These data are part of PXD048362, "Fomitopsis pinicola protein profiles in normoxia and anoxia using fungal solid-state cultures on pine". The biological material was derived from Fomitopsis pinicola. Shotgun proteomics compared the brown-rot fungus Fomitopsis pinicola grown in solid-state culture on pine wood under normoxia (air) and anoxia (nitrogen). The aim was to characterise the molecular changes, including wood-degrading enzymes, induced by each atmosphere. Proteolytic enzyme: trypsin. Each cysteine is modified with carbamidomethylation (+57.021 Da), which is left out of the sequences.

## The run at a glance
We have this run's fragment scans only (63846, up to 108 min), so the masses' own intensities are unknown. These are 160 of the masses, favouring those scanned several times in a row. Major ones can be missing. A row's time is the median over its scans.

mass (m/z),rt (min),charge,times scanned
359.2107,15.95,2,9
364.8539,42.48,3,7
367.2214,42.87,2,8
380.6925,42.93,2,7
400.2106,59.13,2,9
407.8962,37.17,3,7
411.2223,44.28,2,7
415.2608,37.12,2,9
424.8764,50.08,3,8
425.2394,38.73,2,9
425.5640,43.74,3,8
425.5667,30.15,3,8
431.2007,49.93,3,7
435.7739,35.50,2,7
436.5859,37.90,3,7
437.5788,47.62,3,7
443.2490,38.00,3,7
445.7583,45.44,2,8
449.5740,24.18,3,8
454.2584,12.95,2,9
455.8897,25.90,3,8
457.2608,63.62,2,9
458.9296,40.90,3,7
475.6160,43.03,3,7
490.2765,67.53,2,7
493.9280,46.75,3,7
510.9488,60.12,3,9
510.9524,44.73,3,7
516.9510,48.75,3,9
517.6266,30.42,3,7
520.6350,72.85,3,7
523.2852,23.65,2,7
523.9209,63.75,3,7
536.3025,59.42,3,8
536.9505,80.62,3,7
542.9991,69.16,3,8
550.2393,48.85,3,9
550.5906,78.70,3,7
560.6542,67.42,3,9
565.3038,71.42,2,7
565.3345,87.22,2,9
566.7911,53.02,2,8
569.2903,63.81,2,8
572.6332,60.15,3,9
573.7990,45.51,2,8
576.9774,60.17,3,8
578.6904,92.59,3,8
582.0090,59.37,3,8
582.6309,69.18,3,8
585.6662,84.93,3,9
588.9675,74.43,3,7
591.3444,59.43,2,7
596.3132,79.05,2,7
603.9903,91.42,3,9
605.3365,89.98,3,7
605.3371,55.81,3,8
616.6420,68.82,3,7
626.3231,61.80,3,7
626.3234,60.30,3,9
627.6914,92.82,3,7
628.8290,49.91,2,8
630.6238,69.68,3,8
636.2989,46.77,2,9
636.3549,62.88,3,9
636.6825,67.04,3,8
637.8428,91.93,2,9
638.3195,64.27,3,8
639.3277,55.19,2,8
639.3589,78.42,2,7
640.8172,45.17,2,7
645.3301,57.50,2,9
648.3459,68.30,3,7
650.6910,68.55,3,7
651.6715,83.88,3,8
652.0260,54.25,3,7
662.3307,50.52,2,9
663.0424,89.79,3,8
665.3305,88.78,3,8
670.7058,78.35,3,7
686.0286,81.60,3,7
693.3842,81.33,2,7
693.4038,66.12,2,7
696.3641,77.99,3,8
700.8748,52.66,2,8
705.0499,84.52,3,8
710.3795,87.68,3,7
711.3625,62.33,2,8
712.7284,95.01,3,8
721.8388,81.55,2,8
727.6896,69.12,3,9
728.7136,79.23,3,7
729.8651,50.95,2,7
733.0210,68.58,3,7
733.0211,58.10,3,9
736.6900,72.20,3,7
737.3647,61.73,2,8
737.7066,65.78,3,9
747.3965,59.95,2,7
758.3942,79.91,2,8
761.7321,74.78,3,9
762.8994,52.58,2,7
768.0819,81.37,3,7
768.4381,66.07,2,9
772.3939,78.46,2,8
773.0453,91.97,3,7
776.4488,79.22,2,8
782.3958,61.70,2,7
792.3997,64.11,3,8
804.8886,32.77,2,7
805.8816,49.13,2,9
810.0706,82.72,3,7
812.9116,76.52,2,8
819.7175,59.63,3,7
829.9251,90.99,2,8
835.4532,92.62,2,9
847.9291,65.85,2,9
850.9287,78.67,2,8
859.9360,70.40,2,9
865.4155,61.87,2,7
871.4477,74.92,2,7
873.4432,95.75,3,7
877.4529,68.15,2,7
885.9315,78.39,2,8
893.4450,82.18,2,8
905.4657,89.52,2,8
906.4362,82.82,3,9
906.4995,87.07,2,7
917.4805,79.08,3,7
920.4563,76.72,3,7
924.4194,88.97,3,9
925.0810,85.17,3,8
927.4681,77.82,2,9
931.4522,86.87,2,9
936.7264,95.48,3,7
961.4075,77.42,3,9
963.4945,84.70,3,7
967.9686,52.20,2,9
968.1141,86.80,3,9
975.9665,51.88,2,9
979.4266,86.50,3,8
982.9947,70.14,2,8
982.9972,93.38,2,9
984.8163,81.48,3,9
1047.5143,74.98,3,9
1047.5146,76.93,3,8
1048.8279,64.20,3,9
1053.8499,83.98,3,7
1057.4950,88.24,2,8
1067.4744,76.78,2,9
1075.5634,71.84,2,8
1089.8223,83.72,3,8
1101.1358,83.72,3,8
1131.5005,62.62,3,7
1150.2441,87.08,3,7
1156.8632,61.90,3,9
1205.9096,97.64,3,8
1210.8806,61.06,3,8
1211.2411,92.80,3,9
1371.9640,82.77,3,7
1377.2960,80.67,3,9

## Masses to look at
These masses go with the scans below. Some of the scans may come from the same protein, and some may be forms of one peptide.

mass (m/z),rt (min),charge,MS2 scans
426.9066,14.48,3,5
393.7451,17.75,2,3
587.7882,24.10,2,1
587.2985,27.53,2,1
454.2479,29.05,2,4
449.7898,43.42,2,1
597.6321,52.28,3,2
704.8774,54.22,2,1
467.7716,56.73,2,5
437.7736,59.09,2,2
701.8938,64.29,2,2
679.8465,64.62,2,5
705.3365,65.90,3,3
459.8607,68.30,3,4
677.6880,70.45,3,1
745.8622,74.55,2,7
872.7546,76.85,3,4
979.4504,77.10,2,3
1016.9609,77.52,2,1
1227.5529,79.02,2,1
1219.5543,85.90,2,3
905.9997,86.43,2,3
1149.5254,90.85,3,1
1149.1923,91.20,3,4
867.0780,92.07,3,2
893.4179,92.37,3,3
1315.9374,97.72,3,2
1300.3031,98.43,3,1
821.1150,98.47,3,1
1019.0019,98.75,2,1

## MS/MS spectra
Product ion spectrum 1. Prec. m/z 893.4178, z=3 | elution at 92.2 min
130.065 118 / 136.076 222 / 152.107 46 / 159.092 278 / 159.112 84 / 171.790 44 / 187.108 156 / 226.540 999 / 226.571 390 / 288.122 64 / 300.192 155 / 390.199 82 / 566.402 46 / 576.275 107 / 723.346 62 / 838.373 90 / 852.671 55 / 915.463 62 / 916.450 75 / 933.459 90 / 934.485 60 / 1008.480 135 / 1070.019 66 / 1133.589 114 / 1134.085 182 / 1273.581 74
Suggested sequence: QKLDEYGVWTGETYGLDFWGDAK
ID confidence: 90%
Source protein: Glycoside hydrolase family 92 protein (FOMPIDRAFT_131733, S8G2M2, Fomitopsis schrenkii)
Fragment matches:
- Imm-Y, 136.076
- Imm-W, 159.092
- y(4), 390.199
- y(5), 576.275
- y(6), 723.346
- y(7), 838.373
- b(8)-H2O, 915.463
- b(8)-NH3, 916.450
- b(8), 933.459
- y(9), 1008.480

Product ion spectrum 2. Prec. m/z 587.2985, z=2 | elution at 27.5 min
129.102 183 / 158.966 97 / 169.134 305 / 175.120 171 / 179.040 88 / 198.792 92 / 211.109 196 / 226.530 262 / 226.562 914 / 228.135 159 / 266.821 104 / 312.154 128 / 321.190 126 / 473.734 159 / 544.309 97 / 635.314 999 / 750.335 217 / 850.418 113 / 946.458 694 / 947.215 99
Suggested sequence: VQPVDPEYAR
ID confidence: 90%
Source protein: Uncharacterized protein (FOMPIDRAFT_1026639, S8DJP9, Fomitopsis schrenkii)
Fragment matches:
- y(1), 175.120
- b(2)-NH3, 211.109
- b(2), 228.135
- internal-PVD, 312.154
- y(8)^2, 473.734
- y(5), 635.314
- y(6), 750.335
- y(8), 946.458

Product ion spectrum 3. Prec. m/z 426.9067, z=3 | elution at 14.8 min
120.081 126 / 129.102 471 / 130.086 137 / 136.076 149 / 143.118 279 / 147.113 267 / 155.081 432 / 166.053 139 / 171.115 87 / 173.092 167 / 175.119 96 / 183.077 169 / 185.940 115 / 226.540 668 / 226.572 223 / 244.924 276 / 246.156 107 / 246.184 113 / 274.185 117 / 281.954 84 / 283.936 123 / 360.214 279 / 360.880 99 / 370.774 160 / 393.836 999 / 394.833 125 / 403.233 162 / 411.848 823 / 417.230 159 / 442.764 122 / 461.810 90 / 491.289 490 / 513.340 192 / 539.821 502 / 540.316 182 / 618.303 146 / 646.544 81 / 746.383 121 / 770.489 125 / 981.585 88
Suggested sequence: EAPPNEKPAVVK
ID confidence: 99%
Source protein: 40S ribosomal protein S15 (FOMPIDRAFT_1023641, S8FR15, Fomitopsis schrenkii)
Fragment matches:
- y(1)-H2O, 129.102
- y(1)-NH3, 130.086
- y(1), 147.113
- a(2), 173.092
- b(2)-H2O, 183.077
- y(2), 246.184
- y(10)^3, 360.214
- y(8)^2, 442.764
- y(9)^2, 491.289
- y(5), 513.340
- y(10)^2, 539.821
- y(7), 770.489
- y(9), 981.585

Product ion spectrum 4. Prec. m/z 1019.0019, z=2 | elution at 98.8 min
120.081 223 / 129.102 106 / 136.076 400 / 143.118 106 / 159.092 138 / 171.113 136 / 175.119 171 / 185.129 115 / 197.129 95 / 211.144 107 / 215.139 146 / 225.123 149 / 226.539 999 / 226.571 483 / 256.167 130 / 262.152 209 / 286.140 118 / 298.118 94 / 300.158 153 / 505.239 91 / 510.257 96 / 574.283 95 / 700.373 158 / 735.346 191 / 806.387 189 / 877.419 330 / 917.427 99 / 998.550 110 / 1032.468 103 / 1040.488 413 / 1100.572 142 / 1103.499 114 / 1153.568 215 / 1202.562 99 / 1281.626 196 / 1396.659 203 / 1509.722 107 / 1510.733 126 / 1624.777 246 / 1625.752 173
Suggested sequence: ELGIDLDQLYAAMVQDSR
ID confidence: 99%
Source protein: Glycoside hydrolase family 92 protein (FOMPIDRAFT_131733, S8G2M2, Fomitopsis schrenkii)
Fragment matches:
- Imm-Y, 136.076
- internal-LG-CO, 143.118
- internal-LG, 171.113
- y(1), 175.119
- a(2), 215.139
- b(2)-H2O, 225.123
- y(2), 262.152
- internal-GID, 286.140
- b(3), 300.158
- y(4), 505.239
- b(5)-H2O, 510.257
- y(6), 735.346
- y(7), 806.387
- y(8), 877.419
- y(9), 1040.488
- y(10), 1153.568
- y(11), 1281.626
- y(12), 1396.659
- y(13), 1509.722
- y(13) iso1, 1510.733
- y(14), 1624.777

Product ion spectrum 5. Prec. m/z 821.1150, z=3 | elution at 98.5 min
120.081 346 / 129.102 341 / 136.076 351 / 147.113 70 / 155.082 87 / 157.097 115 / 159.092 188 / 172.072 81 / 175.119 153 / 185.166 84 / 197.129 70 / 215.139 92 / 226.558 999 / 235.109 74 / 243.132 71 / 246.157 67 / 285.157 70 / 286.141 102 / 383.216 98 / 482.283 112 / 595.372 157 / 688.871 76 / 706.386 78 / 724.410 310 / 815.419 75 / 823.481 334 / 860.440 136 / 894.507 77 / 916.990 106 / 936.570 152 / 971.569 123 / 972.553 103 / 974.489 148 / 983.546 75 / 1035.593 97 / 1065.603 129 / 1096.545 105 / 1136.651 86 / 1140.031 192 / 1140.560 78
Suggested sequence: GVELDKLLDLGNEELVELVHAR
ID confidence: 99%
Source protein: 40S ribosomal protein S15 (FOMPIDRAFT_1023641, S8FR15, Fomitopsis schrenkii)
Fragment matches:
- a(2), 129.102
- b(2), 157.097
- y(1), 175.119
- y(2), 246.157
- internal-LGN, 285.157
- b(3), 286.141
- y(3), 383.216
- y(4), 482.283
- y(5), 595.372
- y(6), 724.410
- y(7), 823.481
- y(8), 936.570
- b(9), 983.546
- y(9), 1065.603

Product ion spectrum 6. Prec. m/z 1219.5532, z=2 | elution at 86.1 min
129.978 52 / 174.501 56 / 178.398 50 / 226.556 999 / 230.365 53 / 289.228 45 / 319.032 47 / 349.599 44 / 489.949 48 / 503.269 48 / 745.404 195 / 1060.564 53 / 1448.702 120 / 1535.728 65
Suggested sequence: FSTDMTGYSPAGYVTDPTQMIR
ID confidence: 60%
Source protein: Glycoside hydrolase family 92 protein (FOMPIDRAFT_131733, S8G2M2, Fomitopsis schrenkii), if the peptide is right
Fragment matches:
- y(6), 745.404
- y(9), 1060.564
- y(13), 1448.702
- y(14), 1535.728

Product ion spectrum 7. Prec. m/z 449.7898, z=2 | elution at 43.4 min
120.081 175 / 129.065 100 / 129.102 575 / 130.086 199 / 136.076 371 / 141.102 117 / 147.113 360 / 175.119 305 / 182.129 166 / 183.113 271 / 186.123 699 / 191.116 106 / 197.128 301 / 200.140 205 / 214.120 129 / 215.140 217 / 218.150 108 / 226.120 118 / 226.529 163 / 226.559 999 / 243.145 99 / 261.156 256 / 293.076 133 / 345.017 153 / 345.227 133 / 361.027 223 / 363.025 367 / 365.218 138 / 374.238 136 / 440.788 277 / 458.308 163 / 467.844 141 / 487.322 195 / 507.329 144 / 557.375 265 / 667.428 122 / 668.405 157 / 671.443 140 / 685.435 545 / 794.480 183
Suggested sequence: QVALLLNK
ID confidence: 99%
Source protein: Glycoside hydrolase family 92 protein (FOMPIDRAFT_131733, S8G2M2, Fomitopsis schrenkii)
Fragment matches:
- y(1)-H2O, 129.102
- y(1)-NH3, 130.086
- y(1), 147.113
- a(2), 200.140
- y(2)-H2O, 243.145
- y(2), 261.156
- y(3), 374.238
- precursor-H2O^2, 440.788
- y(4), 487.322
- b(5)-H2O, 507.329
- y(6), 671.443

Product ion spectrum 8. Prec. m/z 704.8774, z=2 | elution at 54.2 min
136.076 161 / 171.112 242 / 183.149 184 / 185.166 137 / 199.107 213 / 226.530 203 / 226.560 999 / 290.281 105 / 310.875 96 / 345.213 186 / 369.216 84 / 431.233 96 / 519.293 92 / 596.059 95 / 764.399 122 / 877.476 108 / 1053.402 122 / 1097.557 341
Suggested sequence: TPIGYIYANAPTK
ID confidence: 99%
Source protein: Glycoside hydrolase family 92 protein (FOMPIDRAFT_131733, S8G2M2, Fomitopsis schrenkii)
Fragment matches:
- Imm-Y, 136.076
- a(2), 171.112
- b(2), 199.107
- y(3), 345.213
- b(4), 369.216
- y(7), 764.399
- y(8), 877.476
- y(10), 1097.557

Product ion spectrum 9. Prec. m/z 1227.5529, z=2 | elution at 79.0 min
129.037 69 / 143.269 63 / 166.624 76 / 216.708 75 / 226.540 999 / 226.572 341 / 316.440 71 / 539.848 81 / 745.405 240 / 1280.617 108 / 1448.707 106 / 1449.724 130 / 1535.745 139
Suggested sequence: FSTDM[+15.9949]TGYSPAGYVTDPTQMIR
ID confidence: 60%
Source protein: Glycoside hydrolase family 92 protein (FOMPIDRAFT_131733, S8G2M2, Fomitopsis schrenkii), if the peptide is right
Fragment matches:
- y(6), 745.405
- y(11), 1280.617
- y(13), 1448.707
- y(14), 1535.745

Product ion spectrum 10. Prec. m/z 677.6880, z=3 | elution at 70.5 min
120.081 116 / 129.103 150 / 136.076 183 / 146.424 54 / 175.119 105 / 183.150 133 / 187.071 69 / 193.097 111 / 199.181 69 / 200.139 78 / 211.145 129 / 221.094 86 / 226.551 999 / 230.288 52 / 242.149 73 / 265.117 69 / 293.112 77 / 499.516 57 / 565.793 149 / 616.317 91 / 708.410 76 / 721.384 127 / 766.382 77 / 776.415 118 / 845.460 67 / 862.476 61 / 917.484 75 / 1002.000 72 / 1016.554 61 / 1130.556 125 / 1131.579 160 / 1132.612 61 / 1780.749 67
Suggested sequence: GYAGLQPLTPGMHGYSLLR
ID confidence: 90%
Source protein: Glutamine synthetase (FOMPIDRAFT_1056087, S8DIF7, Fomitopsis schrenkii)
Fragment matches:
- Imm-Y, 136.076
- y(1), 175.119
- a(2), 193.097
- b(2), 221.094
- internal-AGL, 242.149
- y(10)^2, 565.793
- y(11)^2, 616.317
- y(6), 708.410
- y(13)^2, 721.384
- y(14)-H2O^2, 776.415
- y(7), 845.460

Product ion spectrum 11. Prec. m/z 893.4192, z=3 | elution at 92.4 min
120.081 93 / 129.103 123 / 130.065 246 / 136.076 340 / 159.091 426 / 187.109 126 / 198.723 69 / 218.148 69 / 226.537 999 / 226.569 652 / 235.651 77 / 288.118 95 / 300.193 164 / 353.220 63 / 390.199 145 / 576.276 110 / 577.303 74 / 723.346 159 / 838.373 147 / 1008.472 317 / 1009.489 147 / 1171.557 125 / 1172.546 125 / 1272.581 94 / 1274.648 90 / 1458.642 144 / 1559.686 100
Same precursor as scan 1 and at about the same time. Recurring here: that scan's y(4), y(5), y(6), y(7) and y(9).
Suggested sequence: QKLDEYGVWTGETYGLDFWGDAK
ID confidence: 90%
Source protein: Glycoside hydrolase family 92 protein (FOMPIDRAFT_131733, S8G2M2, Fomitopsis schrenkii)
Fragment matches:
- Imm-F, 120.081
- y(1)-H2O, 129.103
- Imm-Y, 136.076
- Imm-W, 159.091
- y(2), 218.148
- internal-TGE, 288.118
- b(3)-NH3, 353.220
- y(4), 390.199
- y(5), 576.276
- y(6), 723.346
- y(7), 838.373
- y(9), 1008.472
- y(10), 1171.557
- y(11), 1272.581
- y(13), 1458.642
- y(14), 1559.686

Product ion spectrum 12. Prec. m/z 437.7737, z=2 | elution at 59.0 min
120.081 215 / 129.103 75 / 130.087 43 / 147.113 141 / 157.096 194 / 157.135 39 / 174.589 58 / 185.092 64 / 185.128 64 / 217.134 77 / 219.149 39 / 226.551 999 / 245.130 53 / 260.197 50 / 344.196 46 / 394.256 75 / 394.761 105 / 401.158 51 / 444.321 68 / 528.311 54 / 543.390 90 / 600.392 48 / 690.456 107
Suggested sequence: SPFVIAIK
ID confidence: 99%
Source protein: Amino acid permease/ SLC12A domain-containing protein (FOMPIDRAFT_1034895, S8FSS4, Fomitopsis schrenkii)
Fragment matches:
- Imm-F, 120.081
- y(1)-H2O, 129.103
- y(1)-NH3, 130.087
- y(1), 147.113
- a(2), 157.096
- b(2), 185.092
- y(2), 260.197
- internal-PFV, 344.196
- y(7)^2, 394.256
- y(4), 444.321
- y(5), 543.390
- y(6), 690.456

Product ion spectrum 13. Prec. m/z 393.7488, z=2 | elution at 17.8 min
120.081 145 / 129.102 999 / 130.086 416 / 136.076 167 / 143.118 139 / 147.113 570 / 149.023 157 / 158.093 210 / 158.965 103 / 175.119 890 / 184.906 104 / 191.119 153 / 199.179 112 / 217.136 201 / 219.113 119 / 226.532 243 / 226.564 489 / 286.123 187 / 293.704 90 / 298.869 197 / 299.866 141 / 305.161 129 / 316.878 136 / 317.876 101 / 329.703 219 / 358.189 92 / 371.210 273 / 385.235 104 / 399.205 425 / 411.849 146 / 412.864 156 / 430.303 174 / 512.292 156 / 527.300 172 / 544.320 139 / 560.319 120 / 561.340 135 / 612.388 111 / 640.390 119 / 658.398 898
Suggested sequence: KPMGLIK
ID confidence: 98%
Source protein: 40S ribosomal protein S15 (FOMPIDRAFT_1023641, S8FR15, Fomitopsis schrenkii)
Fragment matches:
- y(1)-H2O, 129.102
- y(1)-NH3, 130.086
- y(1), 147.113
- internal-PMG, 286.123
- y(6)^2, 329.703
- precursor-NH3^2, 385.235
- internal-PMGL, 399.205
- y(4), 430.303
- internal-PMGLI, 512.292
- b(5), 527.300
- y(5)-NH3, 544.320
- y(5), 561.340
- a(6), 612.388
- b(6), 640.390
- y(6), 658.398

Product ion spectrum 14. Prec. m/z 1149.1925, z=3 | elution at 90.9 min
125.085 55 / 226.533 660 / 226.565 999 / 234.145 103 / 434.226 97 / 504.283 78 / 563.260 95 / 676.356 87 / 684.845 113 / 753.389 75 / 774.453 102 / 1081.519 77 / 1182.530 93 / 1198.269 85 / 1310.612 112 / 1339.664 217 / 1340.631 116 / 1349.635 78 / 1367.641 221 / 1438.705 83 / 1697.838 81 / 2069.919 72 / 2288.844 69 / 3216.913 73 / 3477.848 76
Suggested sequence: VGISFVSEEQACQNAETEVGGATFEEIEAESK
ID confidence: 90%
Source protein: Glycoside hydrolase family 92 protein (FOMPIDRAFT_131733, S8G2M2, Fomitopsis schrenkii)
Fragment matches:
- y(2), 234.145
- y(4), 434.226
- b(5), 504.283
- y(5), 563.260
- y(6), 676.356
- y(9), 1081.519
- y(10), 1182.530
- y(12), 1310.612
- y(13)-H2O, 1349.635
- y(13), 1367.641

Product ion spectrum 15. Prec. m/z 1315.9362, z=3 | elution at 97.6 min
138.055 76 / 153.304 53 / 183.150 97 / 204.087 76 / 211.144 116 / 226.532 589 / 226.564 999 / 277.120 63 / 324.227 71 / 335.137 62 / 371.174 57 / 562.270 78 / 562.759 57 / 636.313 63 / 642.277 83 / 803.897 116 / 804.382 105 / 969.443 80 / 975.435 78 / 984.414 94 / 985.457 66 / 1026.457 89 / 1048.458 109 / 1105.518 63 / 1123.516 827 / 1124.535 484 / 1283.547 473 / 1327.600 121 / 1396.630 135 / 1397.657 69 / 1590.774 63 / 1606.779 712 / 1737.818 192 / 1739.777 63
Suggested sequence: GLSPMHDSGTGSSLGTYGNFEIMPLLCPGGFETCTVR
ID confidence: 90%
Source protein: Glycoside hydrolase family 92 protein (FOMPIDRAFT_131733, S8G2M2, Fomitopsis schrenkii)
Fragment matches:
- internal-PL-CO, 183.150
- internal-PL, 211.144
- internal-FE, 277.120
- internal-PLL, 324.227
- internal-YGN, 335.137
- internal-LCP, 371.174
- y(10)^2, 562.270
- y(5), 636.313
- y(11)^2, 642.277
- y(14)^2, 803.897
- y(8), 969.443
- b(20)-NH3^2, 975.435
- y(9), 1026.457
- b(21)^2, 1048.458
- y(10)-H2O, 1105.518
- y(10), 1123.516
- y(11), 1283.547
- b(14), 1327.600
- y(12), 1396.630
- y(14), 1606.779
- y(15), 1737.818

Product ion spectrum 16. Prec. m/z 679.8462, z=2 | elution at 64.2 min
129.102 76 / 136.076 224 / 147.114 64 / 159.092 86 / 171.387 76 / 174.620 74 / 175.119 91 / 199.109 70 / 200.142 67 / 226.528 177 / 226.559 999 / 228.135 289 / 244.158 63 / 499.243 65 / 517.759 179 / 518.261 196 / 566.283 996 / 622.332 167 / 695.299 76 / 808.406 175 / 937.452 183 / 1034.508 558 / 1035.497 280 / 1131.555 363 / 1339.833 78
Suggested sequence: INPPEWNIYGR
ID confidence: 99%
Source protein: Glycoside hydrolase family 92 protein (FOMPIDRAFT_131733, S8G2M2, Fomitopsis schrenkii)
Fragment matches:
- Imm-Y, 136.076
- Imm-W, 159.092
- y(1), 175.119
- a(2), 200.142
- b(2), 228.135
- y(8)^2, 517.759
- y(8)^2 iso1, 518.261
- y(9)^2, 566.283
- y(5), 622.332
- y(6), 808.406
- y(7), 937.452
- y(8), 1034.508
- y(9), 1131.555

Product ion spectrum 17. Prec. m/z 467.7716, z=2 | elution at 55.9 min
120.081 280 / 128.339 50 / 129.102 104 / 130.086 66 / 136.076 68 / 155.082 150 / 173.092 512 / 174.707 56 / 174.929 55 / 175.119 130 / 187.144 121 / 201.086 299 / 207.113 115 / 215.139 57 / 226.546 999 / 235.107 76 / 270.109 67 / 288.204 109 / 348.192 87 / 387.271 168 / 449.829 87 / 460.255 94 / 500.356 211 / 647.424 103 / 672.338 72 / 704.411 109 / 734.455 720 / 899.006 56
Suggested sequence: AESFIVLR
ID confidence: 99%
Source protein: Arp2/3 complex 20 kDa (FOMPIDRAFT_1031868, S8E318, Fomitopsis schrenkii)
Fragment matches:
- Imm-F, 120.081
- a(2), 173.092
- y(1), 175.119
- b(2), 201.086
- internal-SF-CO, 207.113
- internal-SF, 235.107
- b(3)-H2O, 270.109
- y(2), 288.204
- internal-SFI, 348.192
- y(3), 387.271
- y(4), 500.356
- y(5), 647.424
- y(6), 734.455

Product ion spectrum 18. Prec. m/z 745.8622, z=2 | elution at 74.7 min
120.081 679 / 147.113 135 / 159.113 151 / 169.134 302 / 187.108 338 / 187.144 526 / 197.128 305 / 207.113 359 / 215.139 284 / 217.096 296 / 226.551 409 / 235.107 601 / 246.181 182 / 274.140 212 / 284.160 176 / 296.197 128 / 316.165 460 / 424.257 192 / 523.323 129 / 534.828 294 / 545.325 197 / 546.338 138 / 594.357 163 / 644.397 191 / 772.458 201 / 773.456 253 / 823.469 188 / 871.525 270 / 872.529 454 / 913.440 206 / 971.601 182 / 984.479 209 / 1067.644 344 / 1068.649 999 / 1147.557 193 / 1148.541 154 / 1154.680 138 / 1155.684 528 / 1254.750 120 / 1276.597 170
Suggested sequence: TLEYAYEDFAIR
ID confidence: 90%
Source protein: Glycoside hydrolase family 92 protein (FOMPIDRAFT_131733, S8G2M2, Fomitopsis schrenkii)
Fragment matches:
- Imm-F, 120.081
- a(2), 187.144
- b(2)-H2O, 197.128
- b(2), 215.139
- y(7), 913.440
- y(8), 984.479
- y(9), 1147.557
- y(10), 1276.597

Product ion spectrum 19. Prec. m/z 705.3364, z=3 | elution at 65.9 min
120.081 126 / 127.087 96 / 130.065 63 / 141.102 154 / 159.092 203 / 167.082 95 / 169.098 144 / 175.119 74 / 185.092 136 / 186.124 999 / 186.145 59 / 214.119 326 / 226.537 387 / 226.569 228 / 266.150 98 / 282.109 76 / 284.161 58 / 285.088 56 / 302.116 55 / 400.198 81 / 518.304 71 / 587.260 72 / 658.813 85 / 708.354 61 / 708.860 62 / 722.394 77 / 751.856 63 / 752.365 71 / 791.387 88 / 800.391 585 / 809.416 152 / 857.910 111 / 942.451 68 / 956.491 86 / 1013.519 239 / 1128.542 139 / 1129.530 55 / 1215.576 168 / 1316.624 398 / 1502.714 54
Suggested sequence: NVWDPSVTSDGFSGFSQKR
ID confidence: 99%
Source protein: Glycoside hydrolase family 92 protein (FOMPIDRAFT_131733, S8G2M2, Fomitopsis schrenkii)
Fragment matches:
- Imm-F, 120.081
- Imm-W, 159.092
- internal-PS-H2O, 167.082
- y(1), 175.119
- internal-PS, 185.092
- a(2), 186.124
- b(2), 214.119
- internal-PSV-H2O, 266.150
- internal-PSV, 284.161
- internal-WD, 302.116
- b(3), 400.198
- y(4), 518.304
- y(12)^2, 658.813
- y(13)^2, 708.354
- y(13)^2 iso1, 708.860
- y(6), 722.394
- y(14)^2, 751.856
- y(14)^2 iso1, 752.365
- y(15)-H2O^2, 791.387
- y(15)^2, 800.391
- y(16)^2, 857.910
- y(8), 956.491
- y(9), 1013.519
- y(10), 1128.542
- y(11), 1215.576
- y(12), 1316.624
- y(14), 1502.714

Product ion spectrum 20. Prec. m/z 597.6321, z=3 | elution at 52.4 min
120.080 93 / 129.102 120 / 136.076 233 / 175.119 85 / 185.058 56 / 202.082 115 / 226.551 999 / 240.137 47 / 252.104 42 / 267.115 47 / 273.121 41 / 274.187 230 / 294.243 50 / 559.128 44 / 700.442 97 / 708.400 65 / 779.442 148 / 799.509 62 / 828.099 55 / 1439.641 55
Suggested sequence: unknown

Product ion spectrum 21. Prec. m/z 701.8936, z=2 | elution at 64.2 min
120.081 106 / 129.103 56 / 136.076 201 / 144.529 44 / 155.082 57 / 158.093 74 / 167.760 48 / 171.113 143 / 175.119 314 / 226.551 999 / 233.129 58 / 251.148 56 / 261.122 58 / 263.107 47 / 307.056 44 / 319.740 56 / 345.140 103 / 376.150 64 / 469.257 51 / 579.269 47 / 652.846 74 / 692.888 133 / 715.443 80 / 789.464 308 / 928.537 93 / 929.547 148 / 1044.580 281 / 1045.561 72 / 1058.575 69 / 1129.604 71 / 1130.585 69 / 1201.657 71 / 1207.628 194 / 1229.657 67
Suggested sequence: [+42.0106]-SNTLRPYLAAVR
ID confidence: 90%
Source protein: Arp2/3 complex 20 kDa (FOMPIDRAFT_1031868, S8E318, Fomitopsis schrenkii)
Fragment matches:
- Imm-Y, 136.076
- y(1)-NH3, 158.093
- y(1), 175.119
- b(3), 345.140
- precursor-H2O^2, 692.888
- y(7), 789.464
- y(8)-NH3, 928.537
- b(9), 1058.575
- b(10), 1129.604

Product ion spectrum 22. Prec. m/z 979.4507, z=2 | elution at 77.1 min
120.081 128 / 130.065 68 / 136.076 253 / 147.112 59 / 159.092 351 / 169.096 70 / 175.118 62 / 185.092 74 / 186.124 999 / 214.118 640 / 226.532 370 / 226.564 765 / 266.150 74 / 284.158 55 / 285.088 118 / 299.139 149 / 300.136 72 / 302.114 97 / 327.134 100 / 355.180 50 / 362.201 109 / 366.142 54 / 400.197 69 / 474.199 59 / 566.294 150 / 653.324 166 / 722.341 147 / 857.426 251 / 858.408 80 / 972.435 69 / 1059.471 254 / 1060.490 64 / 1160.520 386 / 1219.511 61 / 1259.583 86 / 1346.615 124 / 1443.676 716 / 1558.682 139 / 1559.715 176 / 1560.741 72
Compared with scan 19, this peptide measures about 156.10 Da lighter. Shared peaks include scan 19's b(2) and b(3). Moved by the same mass: scan 19's y(4) to 362.201 (y(3) here), y(6) to 566.294 (y(5) here), y(9) to 857.426 (y(8) here), y(10) to 972.435 (y(9) here), y(11) to 1059.471 (y(10) here).
Suggested sequence: NVWDPSVTSDGFSGFSQK
ID confidence: 99%
Source protein: Glycoside hydrolase family 92 protein (FOMPIDRAFT_131733, S8G2M2, Fomitopsis schrenkii)
Fragment matches:
- Imm-F, 120.081
- y(1), 147.112
- Imm-W, 159.092
- internal-PS, 185.092
- a(2), 186.124
- b(2), 214.118
- internal-PSV-H2O, 266.150
- internal-PSV, 284.158
- internal-WD, 302.114
- y(3), 362.201
- b(3), 400.197
- y(5), 566.294
- y(6), 653.324
- y(14)^2, 722.341
- y(8), 857.426
- y(9), 972.435
- y(10), 1059.471
- y(11), 1160.520
- y(12), 1259.583
- y(13), 1346.615
- y(14), 1443.676
- y(15), 1558.682

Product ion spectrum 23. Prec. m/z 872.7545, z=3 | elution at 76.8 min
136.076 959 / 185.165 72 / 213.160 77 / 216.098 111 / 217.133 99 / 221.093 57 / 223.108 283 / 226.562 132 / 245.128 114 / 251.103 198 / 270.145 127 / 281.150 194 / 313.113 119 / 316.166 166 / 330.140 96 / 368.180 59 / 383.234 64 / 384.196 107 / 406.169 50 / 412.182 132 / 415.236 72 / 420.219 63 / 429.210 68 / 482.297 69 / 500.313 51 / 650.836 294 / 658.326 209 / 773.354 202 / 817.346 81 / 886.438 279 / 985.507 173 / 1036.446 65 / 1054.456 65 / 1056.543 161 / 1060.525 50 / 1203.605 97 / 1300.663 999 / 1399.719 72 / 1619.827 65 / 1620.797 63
Suggested sequence: QSNVYNQYGYVPFAVLDTHSTGR
ID confidence: 99%
Source protein: Glycoside hydrolase family 92 protein (FOMPIDRAFT_131733, S8G2M2, Fomitopsis schrenkii)
Fragment matches:
- Imm-Y, 136.076
- internal-VL-CO, 185.165
- internal-VL, 213.160
- b(2), 216.098
- internal-PF-CO, 217.133
- internal-YG, 221.093
- internal-PF, 245.128
- b(3)-NH3, 313.113
- internal-PFA, 316.166
- b(3), 330.140
- internal-YNQ, 406.169
- b(4)-NH3, 412.182
- internal-VPFA, 415.236
- y(4), 420.219
- b(4), 429.210
- y(12)^2, 650.836
- y(6), 658.326
- y(7), 773.354
- b(7)-NH3, 817.346
- y(8), 886.438
- y(9), 985.507
- b(9)-H2O, 1036.446
- b(9), 1054.456
- y(10), 1056.543
- y(11), 1203.605
- y(12), 1300.663
- y(15), 1619.827

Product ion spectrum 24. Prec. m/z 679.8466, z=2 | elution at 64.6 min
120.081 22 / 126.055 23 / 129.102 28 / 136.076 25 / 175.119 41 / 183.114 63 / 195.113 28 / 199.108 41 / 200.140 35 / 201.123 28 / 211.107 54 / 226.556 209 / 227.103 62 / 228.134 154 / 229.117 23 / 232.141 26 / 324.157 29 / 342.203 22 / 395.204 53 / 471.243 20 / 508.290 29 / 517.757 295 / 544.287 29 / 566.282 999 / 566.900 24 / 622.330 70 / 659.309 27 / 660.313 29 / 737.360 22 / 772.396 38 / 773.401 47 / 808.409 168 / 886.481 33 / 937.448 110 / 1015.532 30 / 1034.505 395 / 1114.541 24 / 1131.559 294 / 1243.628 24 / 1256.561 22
The same precursor as scan 16 and at about the same time. Shared peaks include that scan's y(1), y(5), y(6), y(7), y(8), y(8)^2, y(9) and y(9)^2.
Suggested sequence: INPPEWNIYGR
ID confidence: 99%
Source protein: Glycoside hydrolase family 92 protein (FOMPIDRAFT_131733, S8G2M2, Fomitopsis schrenkii)
Fragment matches:
- Imm-Y, 136.076
- y(1), 175.119
- internal-PP, 195.113
- internal-PE-CO, 199.108
- a(2), 200.140
- b(2)-NH3, 211.107
- internal-PE, 227.103
- b(2), 228.134
- y(2), 232.141
- internal-PPE, 324.157
- y(3), 395.204
- y(4), 508.290
- y(8)^2, 517.757
- y(9)^2, 566.282
- y(5), 622.330
- b(6), 737.360
- y(6), 808.409
- y(7), 937.448
- y(8), 1034.505
- y(9)-NH3, 1114.541
- y(9), 1131.559
Apparently also in the isolation window: IDIEIIDSGPQR/2 at m/z 678.36, with b(2) 229.117, b(3) 342.203, b(4) 471.243, y(5) 544.287, y(6) 659.309, y(7) 772.396

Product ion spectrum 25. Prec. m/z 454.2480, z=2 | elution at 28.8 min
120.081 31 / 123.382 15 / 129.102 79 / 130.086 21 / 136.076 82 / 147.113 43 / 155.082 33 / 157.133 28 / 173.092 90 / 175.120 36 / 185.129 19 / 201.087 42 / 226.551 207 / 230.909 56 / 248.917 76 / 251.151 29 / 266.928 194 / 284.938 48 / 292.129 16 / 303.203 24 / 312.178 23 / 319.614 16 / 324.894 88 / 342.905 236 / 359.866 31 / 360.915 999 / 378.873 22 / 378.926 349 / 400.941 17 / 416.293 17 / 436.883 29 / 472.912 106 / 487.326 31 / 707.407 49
Suggested sequence: AEGYALGVK
ID confidence: 90%
Source protein: Proline dehydrogenase (FOMPIDRAFT_162757, S8DP62, Fomitopsis schrenkii)
Fragment matches:
- y(1)-H2O, 129.102
- y(1)-NH3, 130.086
- Imm-Y, 136.076
- y(1), 147.113
- a(2), 173.092
- b(2), 201.087
- y(3), 303.203
- y(5), 487.326
- y(7), 707.407

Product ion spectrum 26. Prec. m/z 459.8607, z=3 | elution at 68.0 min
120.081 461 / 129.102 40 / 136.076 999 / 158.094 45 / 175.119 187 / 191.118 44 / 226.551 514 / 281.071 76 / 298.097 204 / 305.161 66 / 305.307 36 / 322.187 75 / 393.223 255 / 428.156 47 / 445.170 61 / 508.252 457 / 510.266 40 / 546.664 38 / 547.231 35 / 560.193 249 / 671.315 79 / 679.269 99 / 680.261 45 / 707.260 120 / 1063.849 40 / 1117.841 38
Suggested sequence: CHFDFYDAFR
ID confidence: 99%
Source protein: Glycoside hydrolase family 92 protein (FOMPIDRAFT_131733, S8G2M2, Fomitopsis schrenkii)
Fragment matches:
- Imm-F, 120.081
- Imm-Y, 136.076
- y(1)-NH3, 158.094
- y(1), 175.119
- b(2), 298.097
- y(2)-NH3, 305.161
- y(2), 322.187
- y(3), 393.223
- b(3), 445.170
- y(4), 508.252
- internal-HFDF, 547.231
- b(4), 560.193
- y(5), 671.315
- a(5), 679.269
- b(5), 707.260

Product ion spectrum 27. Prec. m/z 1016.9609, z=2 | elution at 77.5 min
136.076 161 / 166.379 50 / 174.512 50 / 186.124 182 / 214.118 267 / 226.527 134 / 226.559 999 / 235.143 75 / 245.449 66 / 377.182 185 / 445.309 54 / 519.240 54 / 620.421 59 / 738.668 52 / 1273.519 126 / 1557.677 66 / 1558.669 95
Suggested sequence: NVYVGNIEDFDTFNEEK
ID confidence: 90%
Source protein: RRM domain-containing protein (DAEQUDRAFT_669034, A0A165QLY1, Daedalea quercina)
Fragment matches:
- Imm-Y, 136.076
- a(2), 186.124
- b(2), 214.118
- b(3), 377.182
- y(4), 519.240
- y(10), 1273.519
- y(13), 1557.677
- y(13) iso1, 1558.669

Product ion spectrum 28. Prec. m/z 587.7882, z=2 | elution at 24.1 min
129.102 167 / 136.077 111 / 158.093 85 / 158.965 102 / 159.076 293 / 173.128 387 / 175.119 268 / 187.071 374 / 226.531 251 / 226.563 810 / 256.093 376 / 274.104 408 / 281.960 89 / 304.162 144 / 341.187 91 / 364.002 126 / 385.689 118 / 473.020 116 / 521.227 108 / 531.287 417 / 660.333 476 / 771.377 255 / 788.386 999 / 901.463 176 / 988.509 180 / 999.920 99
Suggested sequence: DASIQEVQER
ID confidence: 99%
Source protein: Uncharacterized protein (FOMPIDRAFT_1026639, S8DJP9, Fomitopsis schrenkii)
Fragment matches:
- y(1)-NH3, 158.093
- a(2), 159.076
- y(1), 175.119
- b(2), 187.071
- b(3)-H2O, 256.093
- b(3), 274.104
- y(2), 304.162
- y(6)-H2O^2, 385.689
- y(4), 531.287
- y(5), 660.333
- y(6), 788.386
- y(7), 901.463
- y(8), 988.509

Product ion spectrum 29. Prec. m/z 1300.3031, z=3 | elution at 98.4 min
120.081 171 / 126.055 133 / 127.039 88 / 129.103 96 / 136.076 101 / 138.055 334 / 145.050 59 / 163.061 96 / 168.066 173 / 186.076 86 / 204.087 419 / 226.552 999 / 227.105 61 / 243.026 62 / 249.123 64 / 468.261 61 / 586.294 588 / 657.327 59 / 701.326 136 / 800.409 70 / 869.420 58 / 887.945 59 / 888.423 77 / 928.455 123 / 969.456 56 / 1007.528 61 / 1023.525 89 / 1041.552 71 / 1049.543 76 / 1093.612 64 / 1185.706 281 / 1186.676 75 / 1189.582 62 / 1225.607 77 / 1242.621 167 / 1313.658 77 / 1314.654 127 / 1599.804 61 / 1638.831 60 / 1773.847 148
Suggested sequence: FTFPNGAKPYFTLDLANDLPESFAGGSLNIDPEQGR
ID confidence: 90%
Source protein: Glycoside hydrolase family 92 protein (FOMPIDRAFT_131733, S8G2M2, Fomitopsis schrenkii)
Fragment matches:
- Imm-F, 120.081
- Imm-Y, 136.076
- b(2), 249.123
- internal-PNGAK, 468.261
- y(5), 586.294
- y(13)^2, 657.327
- y(6), 701.326
- b(14)^2, 800.409
- y(8), 928.455
- y(9)-H2O, 1023.525
- y(9), 1041.552
- y(12)-NH3, 1225.607
- y(12), 1242.621
- y(13), 1313.658
- b(14), 1599.804
- y(17), 1773.847

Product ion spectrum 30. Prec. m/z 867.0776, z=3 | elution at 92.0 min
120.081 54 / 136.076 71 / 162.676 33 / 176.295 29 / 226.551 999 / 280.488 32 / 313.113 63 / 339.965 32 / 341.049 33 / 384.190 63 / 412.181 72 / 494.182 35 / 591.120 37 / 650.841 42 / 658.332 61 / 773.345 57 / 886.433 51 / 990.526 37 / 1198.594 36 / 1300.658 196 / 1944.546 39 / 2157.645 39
Against scan 23, this peptide measures about 17.03 Da lighter. The peaks in common include scan 23's y(7), y(8) and y(12). Moved by the same mass: that scan's b(3) to 313.113, b(4) to 412.181.
Suggested sequence: [-17.0265]-QSNVYNQYGYVPFAVLDTHSTGR
ID confidence: 90%
Source protein: Glycoside hydrolase family 92 protein (FOMPIDRAFT_131733, S8G2M2, Fomitopsis schrenkii)
Fragment matches:
- Imm-F, 120.081
- Imm-Y, 136.076
- b(3), 313.113
- b(4), 412.181
- y(7), 773.345
- y(8), 886.433
- y(12), 1300.658

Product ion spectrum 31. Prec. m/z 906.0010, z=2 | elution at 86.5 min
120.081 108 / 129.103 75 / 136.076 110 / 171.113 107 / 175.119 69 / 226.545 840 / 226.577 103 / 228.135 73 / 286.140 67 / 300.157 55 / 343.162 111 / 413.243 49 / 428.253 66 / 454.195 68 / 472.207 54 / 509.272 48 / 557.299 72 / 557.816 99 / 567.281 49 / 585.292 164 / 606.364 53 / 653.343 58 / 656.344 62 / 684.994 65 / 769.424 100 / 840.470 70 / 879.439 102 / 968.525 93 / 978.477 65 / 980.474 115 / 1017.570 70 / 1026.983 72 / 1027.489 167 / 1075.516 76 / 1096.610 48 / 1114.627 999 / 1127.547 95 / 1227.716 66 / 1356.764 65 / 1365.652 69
Suggested sequence: no reliable match
Several fragments fit a peptide of similar m/z: GDLGIEIPPSQVFLAQK/2 at m/z 906.50, with b(3) 286.140, b(4) 343.162, b(6) 585.292, y(5) 606.364, y(9) 1017.570, y(10) 1114.627, y(11) 1227.716

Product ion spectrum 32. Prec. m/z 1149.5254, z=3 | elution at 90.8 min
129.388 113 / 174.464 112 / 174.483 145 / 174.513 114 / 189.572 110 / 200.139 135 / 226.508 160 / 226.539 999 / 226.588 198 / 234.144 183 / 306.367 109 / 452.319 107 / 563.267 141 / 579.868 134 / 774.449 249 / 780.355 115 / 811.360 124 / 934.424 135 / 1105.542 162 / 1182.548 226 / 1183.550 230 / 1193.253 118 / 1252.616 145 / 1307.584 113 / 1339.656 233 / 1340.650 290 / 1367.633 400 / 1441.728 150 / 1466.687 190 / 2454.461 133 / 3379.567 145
Suggested sequence: VGISFVSEEQACQNAETEVGGATFEEIEAESK with an M+1 precursor
ID confidence: 60%
Source protein: Glycoside hydrolase family 92 protein (FOMPIDRAFT_131733, S8G2M2, Fomitopsis schrenkii), if the peptide is right
Fragment matches:
- y(2), 234.144
- y(5), 563.267
- y(8), 934.424
- y(10), 1182.548
- y(10) iso1, 1183.550
- b(12), 1307.584
- y(13), 1367.633
- y(14), 1466.687

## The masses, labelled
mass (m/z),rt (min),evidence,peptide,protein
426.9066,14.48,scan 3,EAPPNEKPAVVK,40S ribosomal protein S15 (S8FR15)
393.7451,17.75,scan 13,KPMGLIK,40S ribosomal protein S15 (S8FR15)
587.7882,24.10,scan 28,DASIQEVQER,Uncharacterized protein (S8DJP9)
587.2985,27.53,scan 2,VQPVDPEYAR,Uncharacterized protein (S8DJP9)
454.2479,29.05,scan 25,AEGYALGVK,Proline dehydrogenase (S8DP62)
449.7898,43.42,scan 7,QVALLLNK,Glycoside hydrolase family 92 protein (S8G2M2)
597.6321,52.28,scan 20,unknown,-
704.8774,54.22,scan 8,TPIGYIYANAPTK,Glycoside hydrolase family 92 protein (S8G2M2)
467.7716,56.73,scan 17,AESFIVLR,Arp2/3 complex 20 kDa (S8E318)
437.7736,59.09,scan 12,SPFVIAIK,Amino acid permease/ SLC12A domain-containing protein (S8FSS4)
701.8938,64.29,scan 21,[+42.0106]-SNTLRPYLAAVR,Arp2/3 complex 20 kDa (S8E318)
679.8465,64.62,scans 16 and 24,INPPEWNIYGR,Glycoside hydrolase family 92 protein (S8G2M2)
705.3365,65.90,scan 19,NVWDPSVTSDGFSGFSQKR,Glycoside hydrolase family 92 protein (S8G2M2)
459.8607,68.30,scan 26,CHFDFYDAFR,Glycoside hydrolase family 92 protein (S8G2M2)
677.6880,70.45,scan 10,GYAGLQPLTPGMHGYSLLR,Glutamine synthetase (S8DIF7)
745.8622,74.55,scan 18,TLEYAYEDFAIR,Glycoside hydrolase family 92 protein (S8G2M2)
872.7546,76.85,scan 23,QSNVYNQYGYVPFAVLDTHSTGR,Glycoside hydrolase family 92 protein (S8G2M2)
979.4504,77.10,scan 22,NVWDPSVTSDGFSGFSQK,Glycoside hydrolase family 92 protein (S8G2M2)
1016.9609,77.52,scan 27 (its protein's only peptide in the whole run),NVYVGNIEDFDTFNEEK,RRM domain-containing protein (A0A165QLY1) (rests on one peptide)
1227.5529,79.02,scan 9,FSTDM[+15.9949]TGYSPAGYVTDPTQMIR (uncertain),"Glycoside hydrolase family 92 protein (S8G2M2), if the peptide is right"
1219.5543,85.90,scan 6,FSTDMTGYSPAGYVTDPTQMIR (uncertain),"Glycoside hydrolase family 92 protein (S8G2M2), if the peptide is right"
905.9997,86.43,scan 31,unknown,-
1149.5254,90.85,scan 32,VGISFVSEEQACQNAETEVGGATFEEIEAESK with an M+1 precursor (uncertain),"Glycoside hydrolase family 92 protein (S8G2M2), if the peptide is right"
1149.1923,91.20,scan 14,VGISFVSEEQACQNAETEVGGATFEEIEAESK,Glycoside hydrolase family 92 protein (S8G2M2)
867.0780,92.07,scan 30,[-17.0265]-QSNVYNQYGYVPFAVLDTHSTGR,Glycoside hydrolase family 92 protein (S8G2M2)
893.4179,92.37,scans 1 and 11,QKLDEYGVWTGETYGLDFWGDAK,Glycoside hydrolase family 92 protein (S8G2M2)
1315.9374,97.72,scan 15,GLSPMHDSGTGSSLGTYGNFEIMPLLCPGGFETCTVR,Glycoside hydrolase family 92 protein (S8G2M2)
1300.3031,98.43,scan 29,FTFPNGAKPYFTLDLANDLPESFAGGSLNIDPEQGR,Glycoside hydrolase family 92 protein (S8G2M2)
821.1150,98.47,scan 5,GVELDKLLDLGNEELVELVHAR,40S ribosomal protein S15 (S8FR15)
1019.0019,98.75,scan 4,ELGIDLDQLYAAMVQDSR,Glycoside hydrolase family 92 protein (S8G2M2)

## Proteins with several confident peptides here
- Scans 1, 4, 7, 8, 11, 14, 15, 16, 18, 19, 22, 23, 24, 26, 29 and 30: 13 peptides of Glycoside hydrolase family 92 protein (FOMPIDRAFT_131733, S8G2M2, Fomitopsis schrenkii). These scans cover residues 99-135, 178-213, 245-267, 304-335, 467-518, 526-545, 561-579, 670-682 and 790-799 of its 835 residues. Scans 6, 9 and 32 may belong here too.
- Scans 2 and 28: 2 peptides of Uncharacterized protein (FOMPIDRAFT_1026639, S8DJP9, Fomitopsis schrenkii). These scans cover residues 65-74 and 258-267 of its 302 residues.
- Scans 3, 5 and 13: 3 peptides of 40S ribosomal protein S15 (FOMPIDRAFT_1023641, S8FR15, Fomitopsis schrenkii). These scans cover residues 28-49, 61-67 and 75-86 of its 154 residues.
- Scans 17 and 21: 2 peptides of Arp2/3 complex 20 kDa (FOMPIDRAFT_1031868, S8E318, Fomitopsis schrenkii). These scans cover residues 2-13 and 98-105 of its 195 residues.